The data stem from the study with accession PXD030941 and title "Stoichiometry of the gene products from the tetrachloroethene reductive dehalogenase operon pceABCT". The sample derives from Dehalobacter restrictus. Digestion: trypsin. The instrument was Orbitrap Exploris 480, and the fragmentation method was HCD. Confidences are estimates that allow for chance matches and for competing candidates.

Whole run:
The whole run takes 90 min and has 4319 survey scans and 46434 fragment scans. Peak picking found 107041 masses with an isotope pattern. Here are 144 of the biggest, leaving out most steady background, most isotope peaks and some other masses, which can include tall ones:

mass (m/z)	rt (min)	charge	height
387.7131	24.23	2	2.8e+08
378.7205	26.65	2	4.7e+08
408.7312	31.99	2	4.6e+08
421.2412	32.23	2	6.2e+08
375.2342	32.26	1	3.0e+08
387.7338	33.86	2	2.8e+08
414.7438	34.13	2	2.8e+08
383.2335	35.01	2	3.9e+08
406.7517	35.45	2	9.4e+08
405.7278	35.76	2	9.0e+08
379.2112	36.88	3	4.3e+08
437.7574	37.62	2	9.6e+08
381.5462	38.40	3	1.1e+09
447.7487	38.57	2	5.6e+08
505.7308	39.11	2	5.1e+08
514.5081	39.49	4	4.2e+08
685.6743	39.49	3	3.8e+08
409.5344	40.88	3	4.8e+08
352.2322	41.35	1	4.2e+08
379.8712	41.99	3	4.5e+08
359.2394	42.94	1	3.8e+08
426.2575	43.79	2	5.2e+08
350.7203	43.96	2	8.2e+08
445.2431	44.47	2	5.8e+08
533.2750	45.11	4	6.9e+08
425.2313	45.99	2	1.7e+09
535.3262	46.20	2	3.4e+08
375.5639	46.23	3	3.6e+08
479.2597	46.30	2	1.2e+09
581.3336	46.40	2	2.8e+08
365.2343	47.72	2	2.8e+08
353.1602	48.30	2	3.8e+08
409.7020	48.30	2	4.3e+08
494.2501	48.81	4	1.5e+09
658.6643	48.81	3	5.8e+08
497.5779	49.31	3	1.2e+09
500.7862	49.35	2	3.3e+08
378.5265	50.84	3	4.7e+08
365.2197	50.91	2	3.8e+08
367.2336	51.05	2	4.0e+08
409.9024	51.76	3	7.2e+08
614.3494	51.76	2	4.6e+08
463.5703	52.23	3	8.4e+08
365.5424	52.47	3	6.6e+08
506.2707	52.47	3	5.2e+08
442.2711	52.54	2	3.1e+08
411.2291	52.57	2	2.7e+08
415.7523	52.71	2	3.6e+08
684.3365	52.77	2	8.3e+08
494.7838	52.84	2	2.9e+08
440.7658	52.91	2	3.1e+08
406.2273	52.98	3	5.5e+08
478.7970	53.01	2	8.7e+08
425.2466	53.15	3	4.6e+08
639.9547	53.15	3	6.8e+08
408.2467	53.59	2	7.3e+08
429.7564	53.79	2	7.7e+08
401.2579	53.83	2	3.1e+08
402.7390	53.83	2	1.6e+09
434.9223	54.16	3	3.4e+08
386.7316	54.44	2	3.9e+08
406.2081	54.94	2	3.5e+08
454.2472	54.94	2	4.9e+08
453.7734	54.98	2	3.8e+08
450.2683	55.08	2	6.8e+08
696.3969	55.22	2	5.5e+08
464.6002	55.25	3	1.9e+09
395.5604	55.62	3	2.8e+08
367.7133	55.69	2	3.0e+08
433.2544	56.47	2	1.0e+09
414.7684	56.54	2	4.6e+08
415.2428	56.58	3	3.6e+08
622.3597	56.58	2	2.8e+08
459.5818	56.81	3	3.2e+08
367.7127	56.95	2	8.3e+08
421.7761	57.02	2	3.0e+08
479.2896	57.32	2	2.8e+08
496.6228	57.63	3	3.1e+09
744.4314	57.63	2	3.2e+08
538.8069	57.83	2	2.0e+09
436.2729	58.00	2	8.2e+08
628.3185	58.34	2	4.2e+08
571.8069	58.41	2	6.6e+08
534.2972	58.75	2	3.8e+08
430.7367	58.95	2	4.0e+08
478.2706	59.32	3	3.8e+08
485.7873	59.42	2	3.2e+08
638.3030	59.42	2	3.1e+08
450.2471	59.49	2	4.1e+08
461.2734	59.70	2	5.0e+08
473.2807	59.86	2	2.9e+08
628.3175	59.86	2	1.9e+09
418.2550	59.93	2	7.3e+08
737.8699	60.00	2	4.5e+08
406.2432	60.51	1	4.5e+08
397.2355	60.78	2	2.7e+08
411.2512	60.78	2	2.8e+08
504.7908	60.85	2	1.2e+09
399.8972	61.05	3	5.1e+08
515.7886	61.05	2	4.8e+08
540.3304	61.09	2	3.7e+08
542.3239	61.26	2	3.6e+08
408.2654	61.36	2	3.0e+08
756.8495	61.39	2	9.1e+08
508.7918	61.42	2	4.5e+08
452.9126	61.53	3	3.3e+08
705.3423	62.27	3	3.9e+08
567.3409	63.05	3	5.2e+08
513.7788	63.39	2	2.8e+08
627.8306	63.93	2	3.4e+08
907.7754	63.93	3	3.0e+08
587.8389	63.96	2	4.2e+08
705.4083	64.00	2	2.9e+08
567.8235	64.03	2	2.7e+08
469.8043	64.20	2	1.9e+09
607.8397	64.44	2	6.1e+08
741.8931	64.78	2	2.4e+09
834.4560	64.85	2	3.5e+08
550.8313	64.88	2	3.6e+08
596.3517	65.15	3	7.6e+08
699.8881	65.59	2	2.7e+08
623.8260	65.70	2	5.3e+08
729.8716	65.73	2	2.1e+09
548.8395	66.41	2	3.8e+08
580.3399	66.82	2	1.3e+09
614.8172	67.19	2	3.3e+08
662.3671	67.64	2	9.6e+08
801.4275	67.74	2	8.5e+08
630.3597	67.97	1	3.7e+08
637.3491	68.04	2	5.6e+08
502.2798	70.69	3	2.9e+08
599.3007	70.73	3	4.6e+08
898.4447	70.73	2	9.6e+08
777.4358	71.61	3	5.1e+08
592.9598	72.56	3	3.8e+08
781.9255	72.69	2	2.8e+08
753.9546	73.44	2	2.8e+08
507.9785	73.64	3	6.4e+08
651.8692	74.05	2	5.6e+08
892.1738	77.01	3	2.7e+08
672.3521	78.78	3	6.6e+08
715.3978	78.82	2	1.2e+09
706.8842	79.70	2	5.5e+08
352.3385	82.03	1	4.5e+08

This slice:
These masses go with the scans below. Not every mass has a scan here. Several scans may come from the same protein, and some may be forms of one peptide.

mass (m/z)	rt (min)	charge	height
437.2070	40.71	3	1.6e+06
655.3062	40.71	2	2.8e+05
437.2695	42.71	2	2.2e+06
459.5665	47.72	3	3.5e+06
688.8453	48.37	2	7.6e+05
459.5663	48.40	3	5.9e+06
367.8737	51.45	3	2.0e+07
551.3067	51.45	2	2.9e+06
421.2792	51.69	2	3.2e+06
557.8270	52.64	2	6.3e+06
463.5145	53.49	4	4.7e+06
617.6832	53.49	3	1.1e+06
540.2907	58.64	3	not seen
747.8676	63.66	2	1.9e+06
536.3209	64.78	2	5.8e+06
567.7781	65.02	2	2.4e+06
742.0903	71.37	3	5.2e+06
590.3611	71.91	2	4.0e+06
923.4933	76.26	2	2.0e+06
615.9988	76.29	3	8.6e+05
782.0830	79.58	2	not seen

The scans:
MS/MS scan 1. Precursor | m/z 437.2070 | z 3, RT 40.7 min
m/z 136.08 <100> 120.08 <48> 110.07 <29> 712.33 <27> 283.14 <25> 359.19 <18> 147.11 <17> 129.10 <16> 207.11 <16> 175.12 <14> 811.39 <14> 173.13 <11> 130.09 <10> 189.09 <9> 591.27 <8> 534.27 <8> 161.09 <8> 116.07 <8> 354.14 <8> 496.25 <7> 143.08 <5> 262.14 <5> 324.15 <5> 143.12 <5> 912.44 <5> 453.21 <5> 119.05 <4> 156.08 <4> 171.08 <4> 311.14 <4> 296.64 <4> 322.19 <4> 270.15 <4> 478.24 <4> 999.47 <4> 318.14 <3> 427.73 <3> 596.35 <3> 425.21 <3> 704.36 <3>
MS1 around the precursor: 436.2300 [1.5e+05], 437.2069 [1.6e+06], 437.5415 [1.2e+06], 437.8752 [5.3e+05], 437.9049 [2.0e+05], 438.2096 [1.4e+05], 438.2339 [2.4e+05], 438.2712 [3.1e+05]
Ions assigned: y1 +K at 147.11, y2 +D at 262.14, y3 +P at 359.19, y4 +H at 496.25, y6 +SE at 712.33, y7 +V at 811.39, y8 +T at 912.44, y9 +S at 999.47, b2 +YF at 311.14, y1-H2O at 129.10, y1-NH3 at 130.09, y4-H2O at 478.24, a2 at 283.14, internal ST-CO at 161.09, internal ST-H2O at 171.08, internal ST at 189.09, internal SEH at 354.14, internal VSEH at 453.21, H immonium at 110.07, F immonium at 120.08, Y immonium at 136.08
Match: YFSTVSEHPDK
Confidence in the match: 0.99
Other candidates: nothing close
Source protein: DUF2225 domain-containing protein (GQ588_14485, A0A857DMW6)

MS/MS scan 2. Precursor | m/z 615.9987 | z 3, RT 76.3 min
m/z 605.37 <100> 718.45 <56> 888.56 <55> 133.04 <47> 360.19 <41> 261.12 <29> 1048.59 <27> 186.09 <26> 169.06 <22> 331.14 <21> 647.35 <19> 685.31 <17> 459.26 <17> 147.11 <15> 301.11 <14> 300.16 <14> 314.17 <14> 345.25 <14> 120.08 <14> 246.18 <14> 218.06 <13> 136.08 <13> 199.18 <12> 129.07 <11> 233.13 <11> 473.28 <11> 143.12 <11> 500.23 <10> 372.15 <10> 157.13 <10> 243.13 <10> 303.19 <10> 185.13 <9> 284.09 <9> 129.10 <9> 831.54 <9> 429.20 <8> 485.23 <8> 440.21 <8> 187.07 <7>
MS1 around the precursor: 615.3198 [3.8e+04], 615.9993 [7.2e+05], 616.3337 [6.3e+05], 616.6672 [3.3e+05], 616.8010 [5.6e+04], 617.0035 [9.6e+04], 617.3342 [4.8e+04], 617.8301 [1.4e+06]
Ions assigned: y1 +K at 147.11, y2 +V at 246.18, y3 +V at 345.25, y5 +PY at 605.37, y5^2+ at 303.19, y6 +L at 718.45, y7 +I at 831.54, y8 +G at 888.56, y9 +C(cam) at 1048.59, b2 +GQ at 186.09, b3 +D at 301.11, b4 +A at 372.15, b5 +L at 485.23, b7 +EA at 685.31, y1-H2O at 129.10, b2-NH3 at 169.06, b3-NH3 at 284.09, internal AL-CO at 157.13, internal AL at 185.13, internal DA at 187.07, internal C(cam)G at 218.06, internal PY-CO at 233.13, internal LE at 243.13, internal PY at 261.12, internal DAL at 300.16, internal ALE at 314.17, internal LC(cam)G at 331.14, internal PYV at 360.19, internal DALE at 429.20, internal PYVV at 459.26, internal LPYV at 473.28, C(cam) immonium at 133.04, Y immonium at 136.08
Match: GQDALEALC(cam)GILPYVVK
Confidence in the match: 0.99
Other candidates: nothing close
Source protein: Chemotaxis protein (GQ588_04745, A0A857DGR5)

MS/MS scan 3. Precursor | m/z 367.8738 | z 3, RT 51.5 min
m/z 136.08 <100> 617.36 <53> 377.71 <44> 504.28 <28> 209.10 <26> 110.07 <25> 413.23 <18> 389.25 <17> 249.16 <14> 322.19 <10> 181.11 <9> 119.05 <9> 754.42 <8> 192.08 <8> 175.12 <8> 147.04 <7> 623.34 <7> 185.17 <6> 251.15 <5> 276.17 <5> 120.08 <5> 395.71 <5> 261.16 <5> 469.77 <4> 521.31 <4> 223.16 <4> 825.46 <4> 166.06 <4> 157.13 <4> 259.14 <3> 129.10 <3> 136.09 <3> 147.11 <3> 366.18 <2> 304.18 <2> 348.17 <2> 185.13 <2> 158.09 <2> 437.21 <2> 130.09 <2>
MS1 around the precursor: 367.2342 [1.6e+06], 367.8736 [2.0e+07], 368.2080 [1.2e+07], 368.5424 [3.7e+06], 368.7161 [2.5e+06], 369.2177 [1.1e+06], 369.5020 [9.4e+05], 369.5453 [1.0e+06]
Ions assigned: y1 +R at 175.12, y2 +T at 276.17, y3 +L at 389.25, y4 +D at 504.28, y5 +L at 617.36, y6 +H at 754.42, y6^2+ at 377.71, y7 +A at 825.46, y7^2+ at 413.23, y8^2+ +I at 469.77, y1-NH3 at 158.09, a2 at 249.16, internal IA-CO at 157.13, internal AH-CO at 181.11, internal IA at 185.13, internal AH at 209.10, internal HL-CO at 223.16, internal HL at 251.15, internal IAH at 322.19, internal HLD at 366.18, internal AHLD at 437.21, H immonium at 110.07, Y immonium at 136.08
Match: YIAHLDLTR
Confidence in the match: 0.99
Other candidates: nothing close
Source protein: DUF2344 domain-containing protein (GQ588_12865, A0A857DNS4)

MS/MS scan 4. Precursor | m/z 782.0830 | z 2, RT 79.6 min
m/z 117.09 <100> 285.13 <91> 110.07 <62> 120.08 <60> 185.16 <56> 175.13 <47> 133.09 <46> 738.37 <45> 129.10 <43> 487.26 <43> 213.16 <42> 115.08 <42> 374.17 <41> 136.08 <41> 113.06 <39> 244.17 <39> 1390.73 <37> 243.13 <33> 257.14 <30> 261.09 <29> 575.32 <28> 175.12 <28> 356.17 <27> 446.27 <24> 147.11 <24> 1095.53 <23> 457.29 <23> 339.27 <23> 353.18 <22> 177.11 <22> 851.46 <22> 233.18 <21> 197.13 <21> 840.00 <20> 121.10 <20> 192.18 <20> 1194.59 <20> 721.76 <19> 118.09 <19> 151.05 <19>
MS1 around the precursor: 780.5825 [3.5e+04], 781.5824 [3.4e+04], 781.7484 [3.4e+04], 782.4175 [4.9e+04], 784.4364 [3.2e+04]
Ions assigned: none made
Match: no peptide assigned
Several fragments fit a peptide of similar m/z: EMLLIPGPTPVVDEIYEALSR [z=3] - y1 at 175.12, b2 at 261.09, b3 at 374.17, y4 at 446.27, b4 at 487.26, y5 at 575.32, y6 at 738.37, b8 at 851.46, y9 at 1095.53, y12 at 1390.73

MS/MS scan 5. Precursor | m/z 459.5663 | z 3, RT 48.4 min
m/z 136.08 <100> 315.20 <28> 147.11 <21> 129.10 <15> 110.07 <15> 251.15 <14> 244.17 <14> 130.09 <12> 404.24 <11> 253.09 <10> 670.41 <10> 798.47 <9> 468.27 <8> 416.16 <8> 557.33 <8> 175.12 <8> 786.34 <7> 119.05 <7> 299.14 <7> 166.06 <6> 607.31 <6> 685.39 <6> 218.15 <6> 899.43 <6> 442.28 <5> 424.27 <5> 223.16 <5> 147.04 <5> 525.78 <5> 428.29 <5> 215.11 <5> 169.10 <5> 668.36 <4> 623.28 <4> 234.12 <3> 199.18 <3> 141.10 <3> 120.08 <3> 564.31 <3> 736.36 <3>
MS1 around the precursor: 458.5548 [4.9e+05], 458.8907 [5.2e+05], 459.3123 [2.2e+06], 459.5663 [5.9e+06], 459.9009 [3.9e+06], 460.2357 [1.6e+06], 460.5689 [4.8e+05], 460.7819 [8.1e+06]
Ions assigned: y1 +K at 147.11, y2 +A at 218.15, y3 +P at 315.20, y4 +L at 428.29, y5 +E at 557.33, y6 +Q at 685.39, y7 +L at 798.47, y8^2+ +H at 468.27, y9^2+ +D at 525.78, y10^2+ +Y at 607.31, y1-H2O at 129.10, y1-NH3 at 130.09, y6-NH3 at 668.36, a2 at 299.14, internal PA-CO at 141.10, internal PA at 169.10, internal HL-CO at 223.16, internal HL at 251.15, internal DH at 253.09, internal YDH at 416.16, H immonium at 110.07, Y immonium at 136.08
Match: YYDHLQELPAK
Confidence in the match: 0.99
Other candidates: nothing close

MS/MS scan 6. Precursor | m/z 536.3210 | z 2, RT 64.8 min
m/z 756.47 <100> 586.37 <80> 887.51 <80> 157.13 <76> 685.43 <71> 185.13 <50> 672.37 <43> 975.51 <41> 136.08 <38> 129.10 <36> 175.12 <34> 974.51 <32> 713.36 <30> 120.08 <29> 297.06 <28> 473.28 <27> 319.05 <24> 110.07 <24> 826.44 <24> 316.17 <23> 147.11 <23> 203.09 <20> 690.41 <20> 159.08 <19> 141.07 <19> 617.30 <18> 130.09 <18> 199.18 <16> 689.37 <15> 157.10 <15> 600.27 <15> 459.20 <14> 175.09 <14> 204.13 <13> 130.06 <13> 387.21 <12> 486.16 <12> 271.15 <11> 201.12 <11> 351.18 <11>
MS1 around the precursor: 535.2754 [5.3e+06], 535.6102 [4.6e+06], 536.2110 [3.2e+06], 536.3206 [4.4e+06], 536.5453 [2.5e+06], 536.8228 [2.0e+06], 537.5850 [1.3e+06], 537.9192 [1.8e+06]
Ions assigned: y1 +R at 175.12, y4 +NLA at 473.28, y5 +I at 586.37, y6 +V at 685.43, y7 +A at 756.47, y8 +M at 887.51, b2 +AL at 185.13, b3 +M at 316.17, b4 +A at 387.21, a2 at 157.13, internal MA-CO at 175.09, internal MA at 203.09
Match: ALMAVINLAR
Confidence in the match: 0.99
Other candidates: nothing close
Source protein: DUF2344 domain-containing protein (GQ588_12865, A0A857DNS4)

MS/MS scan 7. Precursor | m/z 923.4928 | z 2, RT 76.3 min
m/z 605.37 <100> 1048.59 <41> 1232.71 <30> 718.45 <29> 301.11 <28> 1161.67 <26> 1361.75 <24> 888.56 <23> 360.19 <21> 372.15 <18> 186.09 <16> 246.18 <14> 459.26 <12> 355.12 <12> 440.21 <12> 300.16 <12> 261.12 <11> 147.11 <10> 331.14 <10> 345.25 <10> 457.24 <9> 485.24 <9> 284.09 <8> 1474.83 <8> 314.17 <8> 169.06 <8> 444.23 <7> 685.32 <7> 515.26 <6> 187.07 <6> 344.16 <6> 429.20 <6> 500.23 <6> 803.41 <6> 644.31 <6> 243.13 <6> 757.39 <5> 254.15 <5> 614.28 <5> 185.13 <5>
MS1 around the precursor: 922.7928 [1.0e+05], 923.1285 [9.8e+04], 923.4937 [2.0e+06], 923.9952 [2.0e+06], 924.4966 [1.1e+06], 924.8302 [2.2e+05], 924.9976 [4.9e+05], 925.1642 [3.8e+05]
The same neutral mass as scan 2, in a different charge state and at about the same time. Shared peaks include that scan's b7, y1, y2, y3, y5, y6, y8 and y9.
Ions assigned: y1 +K at 147.11, y2 +V at 246.18, y3 +V at 345.25, y5 +PY at 605.37, y6 +L at 718.45, y8 +GI at 888.56, y9 +C(cam) at 1048.59, y10 +L at 1161.67, y11 +A at 1232.71, y12 +E at 1361.75, y13 +L at 1474.83, b2 +GQ at 186.09, b3 +D at 301.11, b4 +A at 372.15, b5 +L at 485.24, b6 +E at 614.28, b7 +A at 685.32, b2-NH3 at 169.06, b3-NH3 at 284.09, b4-NH3 at 355.12, a4 at 344.16, a5 at 457.24, internal AL at 185.13, internal DA at 187.07, internal LE at 243.13, internal PY at 261.12, internal DAL at 300.16, internal ALE at 314.17, internal LC(cam)G at 331.14, internal PYV at 360.19, internal DALE at 429.20, internal LC(cam)GI at 444.23, internal PYVV at 459.26
Match: GQDALEALC(cam)GILPYVVK
Confidence in the match: 0.99
Other candidates: nothing close
Source protein: Chemotaxis protein (GQ588_04745, A0A857DGR5)

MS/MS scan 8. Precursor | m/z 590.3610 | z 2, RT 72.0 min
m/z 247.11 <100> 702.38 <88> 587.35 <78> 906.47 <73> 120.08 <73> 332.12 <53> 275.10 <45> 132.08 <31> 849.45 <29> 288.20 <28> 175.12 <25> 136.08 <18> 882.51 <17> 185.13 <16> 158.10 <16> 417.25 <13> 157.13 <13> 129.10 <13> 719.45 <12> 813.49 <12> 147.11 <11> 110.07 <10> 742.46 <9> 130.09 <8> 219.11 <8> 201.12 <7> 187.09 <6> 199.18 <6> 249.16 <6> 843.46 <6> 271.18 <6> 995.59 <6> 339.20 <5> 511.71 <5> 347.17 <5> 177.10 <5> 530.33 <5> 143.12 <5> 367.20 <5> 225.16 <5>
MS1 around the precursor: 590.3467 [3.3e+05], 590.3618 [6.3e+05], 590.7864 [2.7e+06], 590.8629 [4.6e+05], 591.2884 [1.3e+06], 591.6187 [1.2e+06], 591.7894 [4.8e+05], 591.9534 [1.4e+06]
Ions assigned: y1 +K at 147.11, y6 at 719.45, y7 +Y at 882.51, y8 +I at 995.59, b2 +LA at 185.13, y1-H2O at 129.10, y1-NH3 at 130.09, a2 at 157.13, F immonium at 120.08, Y immonium at 136.08
Match: LAIYFAQLIK
Confidence in the match: 0.90
Other candidates: nothing close
Source protein: DUF2225 domain-containing protein (GQ588_14485, A0A857DMW6)

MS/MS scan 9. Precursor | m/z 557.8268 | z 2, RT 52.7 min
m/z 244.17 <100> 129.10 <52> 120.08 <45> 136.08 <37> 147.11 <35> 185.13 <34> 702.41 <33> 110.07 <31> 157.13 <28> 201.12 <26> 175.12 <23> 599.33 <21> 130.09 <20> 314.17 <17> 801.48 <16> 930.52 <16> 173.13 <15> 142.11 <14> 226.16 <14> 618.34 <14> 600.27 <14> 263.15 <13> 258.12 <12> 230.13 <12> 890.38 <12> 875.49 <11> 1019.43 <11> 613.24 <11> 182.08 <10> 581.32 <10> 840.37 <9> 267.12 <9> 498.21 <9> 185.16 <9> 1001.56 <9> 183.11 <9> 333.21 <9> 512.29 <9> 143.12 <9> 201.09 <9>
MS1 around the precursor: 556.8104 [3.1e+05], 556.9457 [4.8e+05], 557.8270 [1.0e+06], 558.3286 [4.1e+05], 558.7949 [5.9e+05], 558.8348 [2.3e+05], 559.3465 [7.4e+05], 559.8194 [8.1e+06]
Ions assigned: y1 +K at 147.11, y3 +SV at 333.21, y7 at 702.41, y8 +V at 801.48, y9 +E at 930.52, y10 +A at 1001.56, b2 +LA at 185.13, b3 +E at 314.17, y1-H2O at 129.10, y1-NH3 at 130.09, a2 at 157.13
Match: LAEVGQALSVK
Confidence in the match: 0.99
Other candidates: nothing close
Source protein: Chemotaxis protein (GQ588_04745, A0A857DGR5)

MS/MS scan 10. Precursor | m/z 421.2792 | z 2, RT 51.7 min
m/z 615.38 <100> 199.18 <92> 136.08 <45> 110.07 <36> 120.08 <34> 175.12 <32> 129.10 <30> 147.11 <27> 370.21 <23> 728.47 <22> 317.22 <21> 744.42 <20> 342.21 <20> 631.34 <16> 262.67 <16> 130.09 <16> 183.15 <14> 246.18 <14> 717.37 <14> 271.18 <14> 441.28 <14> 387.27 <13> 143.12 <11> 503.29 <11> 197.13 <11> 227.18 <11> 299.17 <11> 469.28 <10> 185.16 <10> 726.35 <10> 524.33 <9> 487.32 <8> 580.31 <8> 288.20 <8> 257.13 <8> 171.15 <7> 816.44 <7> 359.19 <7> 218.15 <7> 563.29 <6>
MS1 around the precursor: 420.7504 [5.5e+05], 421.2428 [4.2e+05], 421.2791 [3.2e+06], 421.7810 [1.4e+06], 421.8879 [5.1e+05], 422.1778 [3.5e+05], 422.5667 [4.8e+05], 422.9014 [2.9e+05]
Ions assigned: y1 +K at 147.11, y2 +V at 246.18, y3 +A at 317.22, y5 +GI at 487.32, y7 +GA at 615.38, y8 +I at 728.47, b2 +II at 227.18, y1-H2O at 129.10, y1-NH3 at 130.09, a2 at 199.18, internal IGAG at 299.17
Match: IIGAGIAVK
Confidence in the match: 0.99
Other candidates: nothing close
Source protein: DUF2344 domain-containing protein (GQ588_12865, A0A857DNS4)

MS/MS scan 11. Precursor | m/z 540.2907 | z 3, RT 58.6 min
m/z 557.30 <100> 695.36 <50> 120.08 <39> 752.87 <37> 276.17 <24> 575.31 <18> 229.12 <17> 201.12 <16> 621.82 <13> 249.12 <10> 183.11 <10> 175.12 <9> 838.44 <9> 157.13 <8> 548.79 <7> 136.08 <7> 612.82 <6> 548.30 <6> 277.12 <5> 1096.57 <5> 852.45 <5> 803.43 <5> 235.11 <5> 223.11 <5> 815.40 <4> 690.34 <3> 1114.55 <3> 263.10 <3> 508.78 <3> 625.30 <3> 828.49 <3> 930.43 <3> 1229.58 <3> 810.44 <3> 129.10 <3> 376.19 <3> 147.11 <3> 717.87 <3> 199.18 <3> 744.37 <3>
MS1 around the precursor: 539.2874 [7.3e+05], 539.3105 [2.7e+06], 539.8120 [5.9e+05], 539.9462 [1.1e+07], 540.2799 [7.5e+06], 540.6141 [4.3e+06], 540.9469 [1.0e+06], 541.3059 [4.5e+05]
Ions assigned: y1 +K at 147.11, y5 at 548.30, y7 +YV at 810.44, y13^2+ at 717.87, b6 at 625.30, y1-H2O at 129.10, a2 at 157.13, Y immonium at 136.08
Match: ALPPDMALYVTDGKK
Confidence in the match: 0.70
Other candidates: none of these - 0.30
Source protein: Chemotaxis protein (GQ588_04745, A0A857DGR5), if the peptide is right

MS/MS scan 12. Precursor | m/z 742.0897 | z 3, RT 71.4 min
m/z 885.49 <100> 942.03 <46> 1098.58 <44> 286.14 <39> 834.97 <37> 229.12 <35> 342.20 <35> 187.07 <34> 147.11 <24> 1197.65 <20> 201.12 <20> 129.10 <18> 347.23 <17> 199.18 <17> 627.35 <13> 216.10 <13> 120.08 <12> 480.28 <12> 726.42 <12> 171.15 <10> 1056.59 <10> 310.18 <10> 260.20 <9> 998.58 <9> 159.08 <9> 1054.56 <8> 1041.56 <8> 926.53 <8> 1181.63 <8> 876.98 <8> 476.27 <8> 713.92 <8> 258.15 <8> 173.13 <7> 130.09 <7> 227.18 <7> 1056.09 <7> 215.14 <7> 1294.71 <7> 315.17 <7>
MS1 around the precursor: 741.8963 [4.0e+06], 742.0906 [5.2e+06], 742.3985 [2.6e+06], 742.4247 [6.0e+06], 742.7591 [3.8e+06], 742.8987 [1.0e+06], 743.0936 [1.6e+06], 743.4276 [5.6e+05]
Ions assigned: y1 +K at 147.11, y2 +L at 260.20, y3 +S at 347.23, y4 +E at 476.27, y13^2+ at 713.92, y16^2+ +GNA at 834.97, y17^2+ +T at 885.49, y18^2+ +I at 942.03, y19^2+ +I at 998.58, y20^2+ +D at 1056.09, b2 +LD at 229.12, b3 +I at 342.20, b11 at 1041.56, b12 +R at 1197.65, b13 +P at 1294.71, y1-H2O at 129.10, y1-NH3 at 130.09, y17-NH3^2+ at 876.98, a2 at 201.12, internal TG at 159.08, internal II-CO at 199.18, internal IT at 215.14, internal AGS at 216.10, internal II at 227.18, internal AGSV at 315.17, y20^2+ M+1 at 1056.59
Match: LDIITGNAGSVRPVEILESLK
Confidence in the match: 0.99
Other candidates: nothing close
Source protein: DUF2344 domain-containing protein (GQ588_12865, A0A857DNS4)

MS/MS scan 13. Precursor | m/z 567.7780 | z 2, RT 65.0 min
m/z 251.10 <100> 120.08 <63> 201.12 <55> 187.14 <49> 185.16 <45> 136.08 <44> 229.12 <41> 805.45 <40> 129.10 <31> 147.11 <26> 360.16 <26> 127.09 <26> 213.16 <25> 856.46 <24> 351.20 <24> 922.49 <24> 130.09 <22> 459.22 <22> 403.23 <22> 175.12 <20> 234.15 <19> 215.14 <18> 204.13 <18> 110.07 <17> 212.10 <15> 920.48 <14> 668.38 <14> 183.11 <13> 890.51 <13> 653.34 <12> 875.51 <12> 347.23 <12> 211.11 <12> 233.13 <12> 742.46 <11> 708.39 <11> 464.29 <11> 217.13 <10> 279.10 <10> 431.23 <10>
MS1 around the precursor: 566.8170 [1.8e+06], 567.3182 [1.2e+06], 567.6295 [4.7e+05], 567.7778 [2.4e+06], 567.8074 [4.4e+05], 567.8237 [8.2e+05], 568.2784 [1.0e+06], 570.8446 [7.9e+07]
Ions assigned: none made
Match: unknown

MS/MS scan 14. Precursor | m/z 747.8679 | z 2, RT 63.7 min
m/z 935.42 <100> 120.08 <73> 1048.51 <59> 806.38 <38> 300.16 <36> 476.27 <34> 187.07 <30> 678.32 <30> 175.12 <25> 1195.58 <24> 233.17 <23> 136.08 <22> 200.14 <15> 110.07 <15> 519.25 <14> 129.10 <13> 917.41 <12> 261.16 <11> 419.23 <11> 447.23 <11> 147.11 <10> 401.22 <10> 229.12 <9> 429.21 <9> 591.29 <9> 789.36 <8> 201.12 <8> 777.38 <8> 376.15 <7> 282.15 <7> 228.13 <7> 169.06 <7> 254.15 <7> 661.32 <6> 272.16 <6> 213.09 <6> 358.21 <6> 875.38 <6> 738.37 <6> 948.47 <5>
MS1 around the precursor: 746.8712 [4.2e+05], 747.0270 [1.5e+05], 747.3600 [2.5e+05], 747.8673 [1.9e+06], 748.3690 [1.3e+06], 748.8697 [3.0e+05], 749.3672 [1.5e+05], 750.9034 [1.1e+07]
Ions assigned: y1 +R at 175.12, y4 +GML at 476.27, y5 +D at 591.29, y6 +S at 678.32, y7 +Q at 806.38, y8 +E at 935.42, y9 +I at 1048.51, y10 +F at 1195.58, b2 +EG at 187.07, b3 +L at 300.16, b4 +F at 447.23, y7-NH3 at 789.36, y8-H2O at 917.41, b2-H2O at 169.06, b3-H2O at 282.15, b4-H2O at 429.21, a3 at 272.16, a4 at 419.23, internal LF-CO at 233.17, internal LF at 261.16, F immonium at 120.08
Match: EGLFIEQSDGMLR
Confidence in the match: 0.99
Other candidates: nothing close
Source protein: DUF2344 domain-containing protein (GQ588_12865, A0A857DNS4)

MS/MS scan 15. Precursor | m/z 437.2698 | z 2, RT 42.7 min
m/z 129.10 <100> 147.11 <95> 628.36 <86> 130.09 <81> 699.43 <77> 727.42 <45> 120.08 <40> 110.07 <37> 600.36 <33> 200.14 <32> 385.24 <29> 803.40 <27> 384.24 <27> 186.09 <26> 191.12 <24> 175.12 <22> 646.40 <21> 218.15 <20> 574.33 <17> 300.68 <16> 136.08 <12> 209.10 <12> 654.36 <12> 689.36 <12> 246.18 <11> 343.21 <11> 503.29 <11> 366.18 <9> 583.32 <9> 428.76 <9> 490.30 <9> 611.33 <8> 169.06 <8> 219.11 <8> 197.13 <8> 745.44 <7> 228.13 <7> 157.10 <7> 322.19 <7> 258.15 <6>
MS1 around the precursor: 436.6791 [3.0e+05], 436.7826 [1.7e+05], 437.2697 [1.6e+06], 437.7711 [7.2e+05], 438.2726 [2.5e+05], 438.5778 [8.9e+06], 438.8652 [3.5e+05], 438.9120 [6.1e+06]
Ions assigned: y1 +K at 147.11, y2 +V at 246.18, y4 +PF at 490.30, y5 +R at 646.40, b2 +NI at 228.13, b3 +R at 384.24, b5 +PF at 628.36, b6 +V at 727.42, y1-H2O at 129.10, y1-NH3 at 130.09, b5-NH3 at 611.33, a2 at 200.14, a5 at 600.36, a6 at 699.43, parent-NH3^2+ at 428.76, F immonium at 120.08
Match: NIRPFVK
Confidence in the match: 0.98
Other candidates: nothing close
Source protein: DUF2344 domain-containing protein (GQ588_12865, A0A857DNS4)

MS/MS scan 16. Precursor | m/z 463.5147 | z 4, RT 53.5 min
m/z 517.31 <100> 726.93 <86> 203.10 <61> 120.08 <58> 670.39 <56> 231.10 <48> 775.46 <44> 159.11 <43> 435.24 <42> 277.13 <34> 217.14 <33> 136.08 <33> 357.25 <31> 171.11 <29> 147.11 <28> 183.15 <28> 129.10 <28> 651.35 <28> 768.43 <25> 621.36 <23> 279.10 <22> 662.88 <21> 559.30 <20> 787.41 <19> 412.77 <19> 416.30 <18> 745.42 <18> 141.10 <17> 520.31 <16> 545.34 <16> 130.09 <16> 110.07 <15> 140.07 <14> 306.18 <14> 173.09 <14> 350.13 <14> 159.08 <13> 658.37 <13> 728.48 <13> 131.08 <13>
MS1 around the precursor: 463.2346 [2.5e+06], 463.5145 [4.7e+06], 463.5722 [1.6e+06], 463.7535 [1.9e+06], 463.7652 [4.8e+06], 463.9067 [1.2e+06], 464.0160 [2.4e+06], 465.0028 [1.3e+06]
Ions assigned: y1 +K at 147.11, y3 +LR at 416.30, y4 +E at 545.34, y6 +AE at 745.42, y11^2+ at 670.39, y12^2+ +L at 726.93, y13^2+ +P at 775.46, y13^3+ at 517.31, b2 +TE at 231.10, y1-H2O at 129.10, y1-NH3 at 130.09, a2 at 203.10
Match: TEAPLLRPVEAEELRK
Confidence in the match: 0.99
Other candidates: nothing close
Source protein: DUF2344 domain-containing protein (GQ588_12865, A0A857DNS4)

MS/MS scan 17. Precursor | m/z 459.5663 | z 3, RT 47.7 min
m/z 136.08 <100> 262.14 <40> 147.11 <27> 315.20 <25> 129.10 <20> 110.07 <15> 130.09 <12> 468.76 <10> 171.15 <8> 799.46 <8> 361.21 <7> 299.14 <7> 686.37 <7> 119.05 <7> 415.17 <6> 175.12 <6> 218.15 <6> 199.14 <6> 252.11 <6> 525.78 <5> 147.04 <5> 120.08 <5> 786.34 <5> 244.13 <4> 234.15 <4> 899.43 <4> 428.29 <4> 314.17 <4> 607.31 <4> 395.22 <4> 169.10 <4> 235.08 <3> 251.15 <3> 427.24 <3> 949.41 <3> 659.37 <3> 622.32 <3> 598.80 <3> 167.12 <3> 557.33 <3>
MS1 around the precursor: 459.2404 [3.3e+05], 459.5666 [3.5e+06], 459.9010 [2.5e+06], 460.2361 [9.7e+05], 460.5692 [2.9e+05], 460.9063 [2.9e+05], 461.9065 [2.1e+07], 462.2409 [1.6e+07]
Same precursor as scan 5. The peaks in common include scan 5's y1, y2, y3, y4, y5, y9^2+ and y10^2+.
Ions assigned: y1 +K at 147.11, y2 +A at 218.15, y3 +P at 315.20, y4 +L at 428.29, y5 +E at 557.33, y9^2+ at 525.78, y10^2+ +Y at 607.31, b7 at 949.41, y1-H2O at 129.10, y1-NH3 at 130.09, y10-NH3^2+ at 598.80, a2 at 299.14, internal PA at 169.10, internal HL at 251.15, H immonium at 110.07, Y immonium at 136.08
Match: YYDHLQELPAK
Confidence in the match: 0.99
Other candidates: nothing close

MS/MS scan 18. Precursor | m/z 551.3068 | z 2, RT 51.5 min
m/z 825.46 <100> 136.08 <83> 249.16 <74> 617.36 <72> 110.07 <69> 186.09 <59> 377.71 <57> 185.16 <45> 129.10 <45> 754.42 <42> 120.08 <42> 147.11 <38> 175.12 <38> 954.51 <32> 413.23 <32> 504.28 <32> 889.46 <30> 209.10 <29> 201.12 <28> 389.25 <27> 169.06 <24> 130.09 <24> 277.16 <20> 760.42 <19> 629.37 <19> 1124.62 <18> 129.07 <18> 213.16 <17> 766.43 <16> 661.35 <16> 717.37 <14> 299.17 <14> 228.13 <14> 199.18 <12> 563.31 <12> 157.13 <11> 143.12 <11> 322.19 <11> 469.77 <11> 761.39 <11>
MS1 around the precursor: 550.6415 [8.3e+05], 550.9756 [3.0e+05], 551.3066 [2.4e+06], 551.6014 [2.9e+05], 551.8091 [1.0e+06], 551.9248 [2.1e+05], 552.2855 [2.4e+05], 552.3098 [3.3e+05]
The same neutral mass as scan 3, at another charge and at about the same time. Shared peaks include that scan's y3, y4, y5, y6, y6^2+, y7, y7^2+ and y8^2+.
Ions assigned: y1 +R at 175.12, y3 +LT at 389.25, y4 +D at 504.28, y5 +L at 617.36, y6 +H at 754.42, y6^2+ at 377.71, y7 +A at 825.46, y7^2+ at 413.23, y8^2+ +I at 469.77, b2 +YI at 277.16, a2 at 249.16, internal AH at 209.10, internal IAH at 322.19, H immonium at 110.07, Y immonium at 136.08
Match: YIAHLDLTR
Confidence in the match: 0.99
Other candidates: nothing close
Source protein: DUF2344 domain-containing protein (GQ588_12865, A0A857DNS4)

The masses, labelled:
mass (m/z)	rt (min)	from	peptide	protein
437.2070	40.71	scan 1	YFSTVSEHPDK	DUF2225 domain-containing protein (A0A857DMW6)
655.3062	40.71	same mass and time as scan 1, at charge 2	YFSTVSEHPDK	DUF2225 domain-containing protein (A0A857DMW6)
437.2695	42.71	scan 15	NIRPFVK	DUF2344 domain-containing protein (A0A857DNS4)
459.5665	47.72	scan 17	YYDHLQELPAK	-
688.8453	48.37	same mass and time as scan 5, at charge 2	YYDHLQELPAK	-
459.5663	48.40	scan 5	YYDHLQELPAK	-
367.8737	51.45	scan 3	YIAHLDLTR	DUF2344 domain-containing protein (A0A857DNS4)
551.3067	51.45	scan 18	YIAHLDLTR	DUF2344 domain-containing protein (A0A857DNS4)
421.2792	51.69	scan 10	IIGAGIAVK	DUF2344 domain-containing protein (A0A857DNS4)
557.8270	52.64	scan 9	LAEVGQALSVK	Chemotaxis protein (A0A857DGR5)
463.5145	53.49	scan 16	TEAPLLRPVEAEELRK	DUF2344 domain-containing protein (A0A857DNS4)
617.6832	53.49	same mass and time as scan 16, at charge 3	TEAPLLRPVEAEELRK	DUF2344 domain-containing protein (A0A857DNS4)
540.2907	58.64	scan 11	ALPPDMALYVTDGKK (uncertain)	Chemotaxis protein (A0A857DGR5), if the peptide is right
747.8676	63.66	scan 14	EGLFIEQSDGMLR	DUF2344 domain-containing protein (A0A857DNS4)
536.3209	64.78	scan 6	ALMAVINLAR	DUF2344 domain-containing protein (A0A857DNS4)
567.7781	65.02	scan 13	unknown	-
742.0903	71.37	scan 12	LDIITGNAGSVRPVEILESLK	DUF2344 domain-containing protein (A0A857DNS4)
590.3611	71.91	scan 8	LAIYFAQLIK	DUF2225 domain-containing protein (A0A857DMW6)
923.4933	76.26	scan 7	GQDALEALC(cam)GILPYVVK	Chemotaxis protein (A0A857DGR5)
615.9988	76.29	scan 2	GQDALEALC(cam)GILPYVVK	Chemotaxis protein (A0A857DGR5)
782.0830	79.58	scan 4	unknown	-

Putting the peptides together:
- Scans 1 and 8: 2 peptides of DUF2225 domain-containing protein (GQ588_14485, A0A857DMW6). These scans cover residues 118-127 and 203-213 of its 250 residues.
- Scans 2, 7 and 9: 2 peptides of Chemotaxis protein (GQ588_04745, A0A857DGR5). These scans cover residues 6-22 and 140-150 of its 273 residues. Scan 11 may belong here too.
- Scans 3, 6, 10, 12, 14, 15, 16 and 18: 7 peptides of DUF2344 domain-containing protein (GQ588_12865, A0A857DNS4). These scans cover residues 15-23, 112-120, 124-133, 136-151, 176-182, 206-226 and 243-255 of its 264 residues.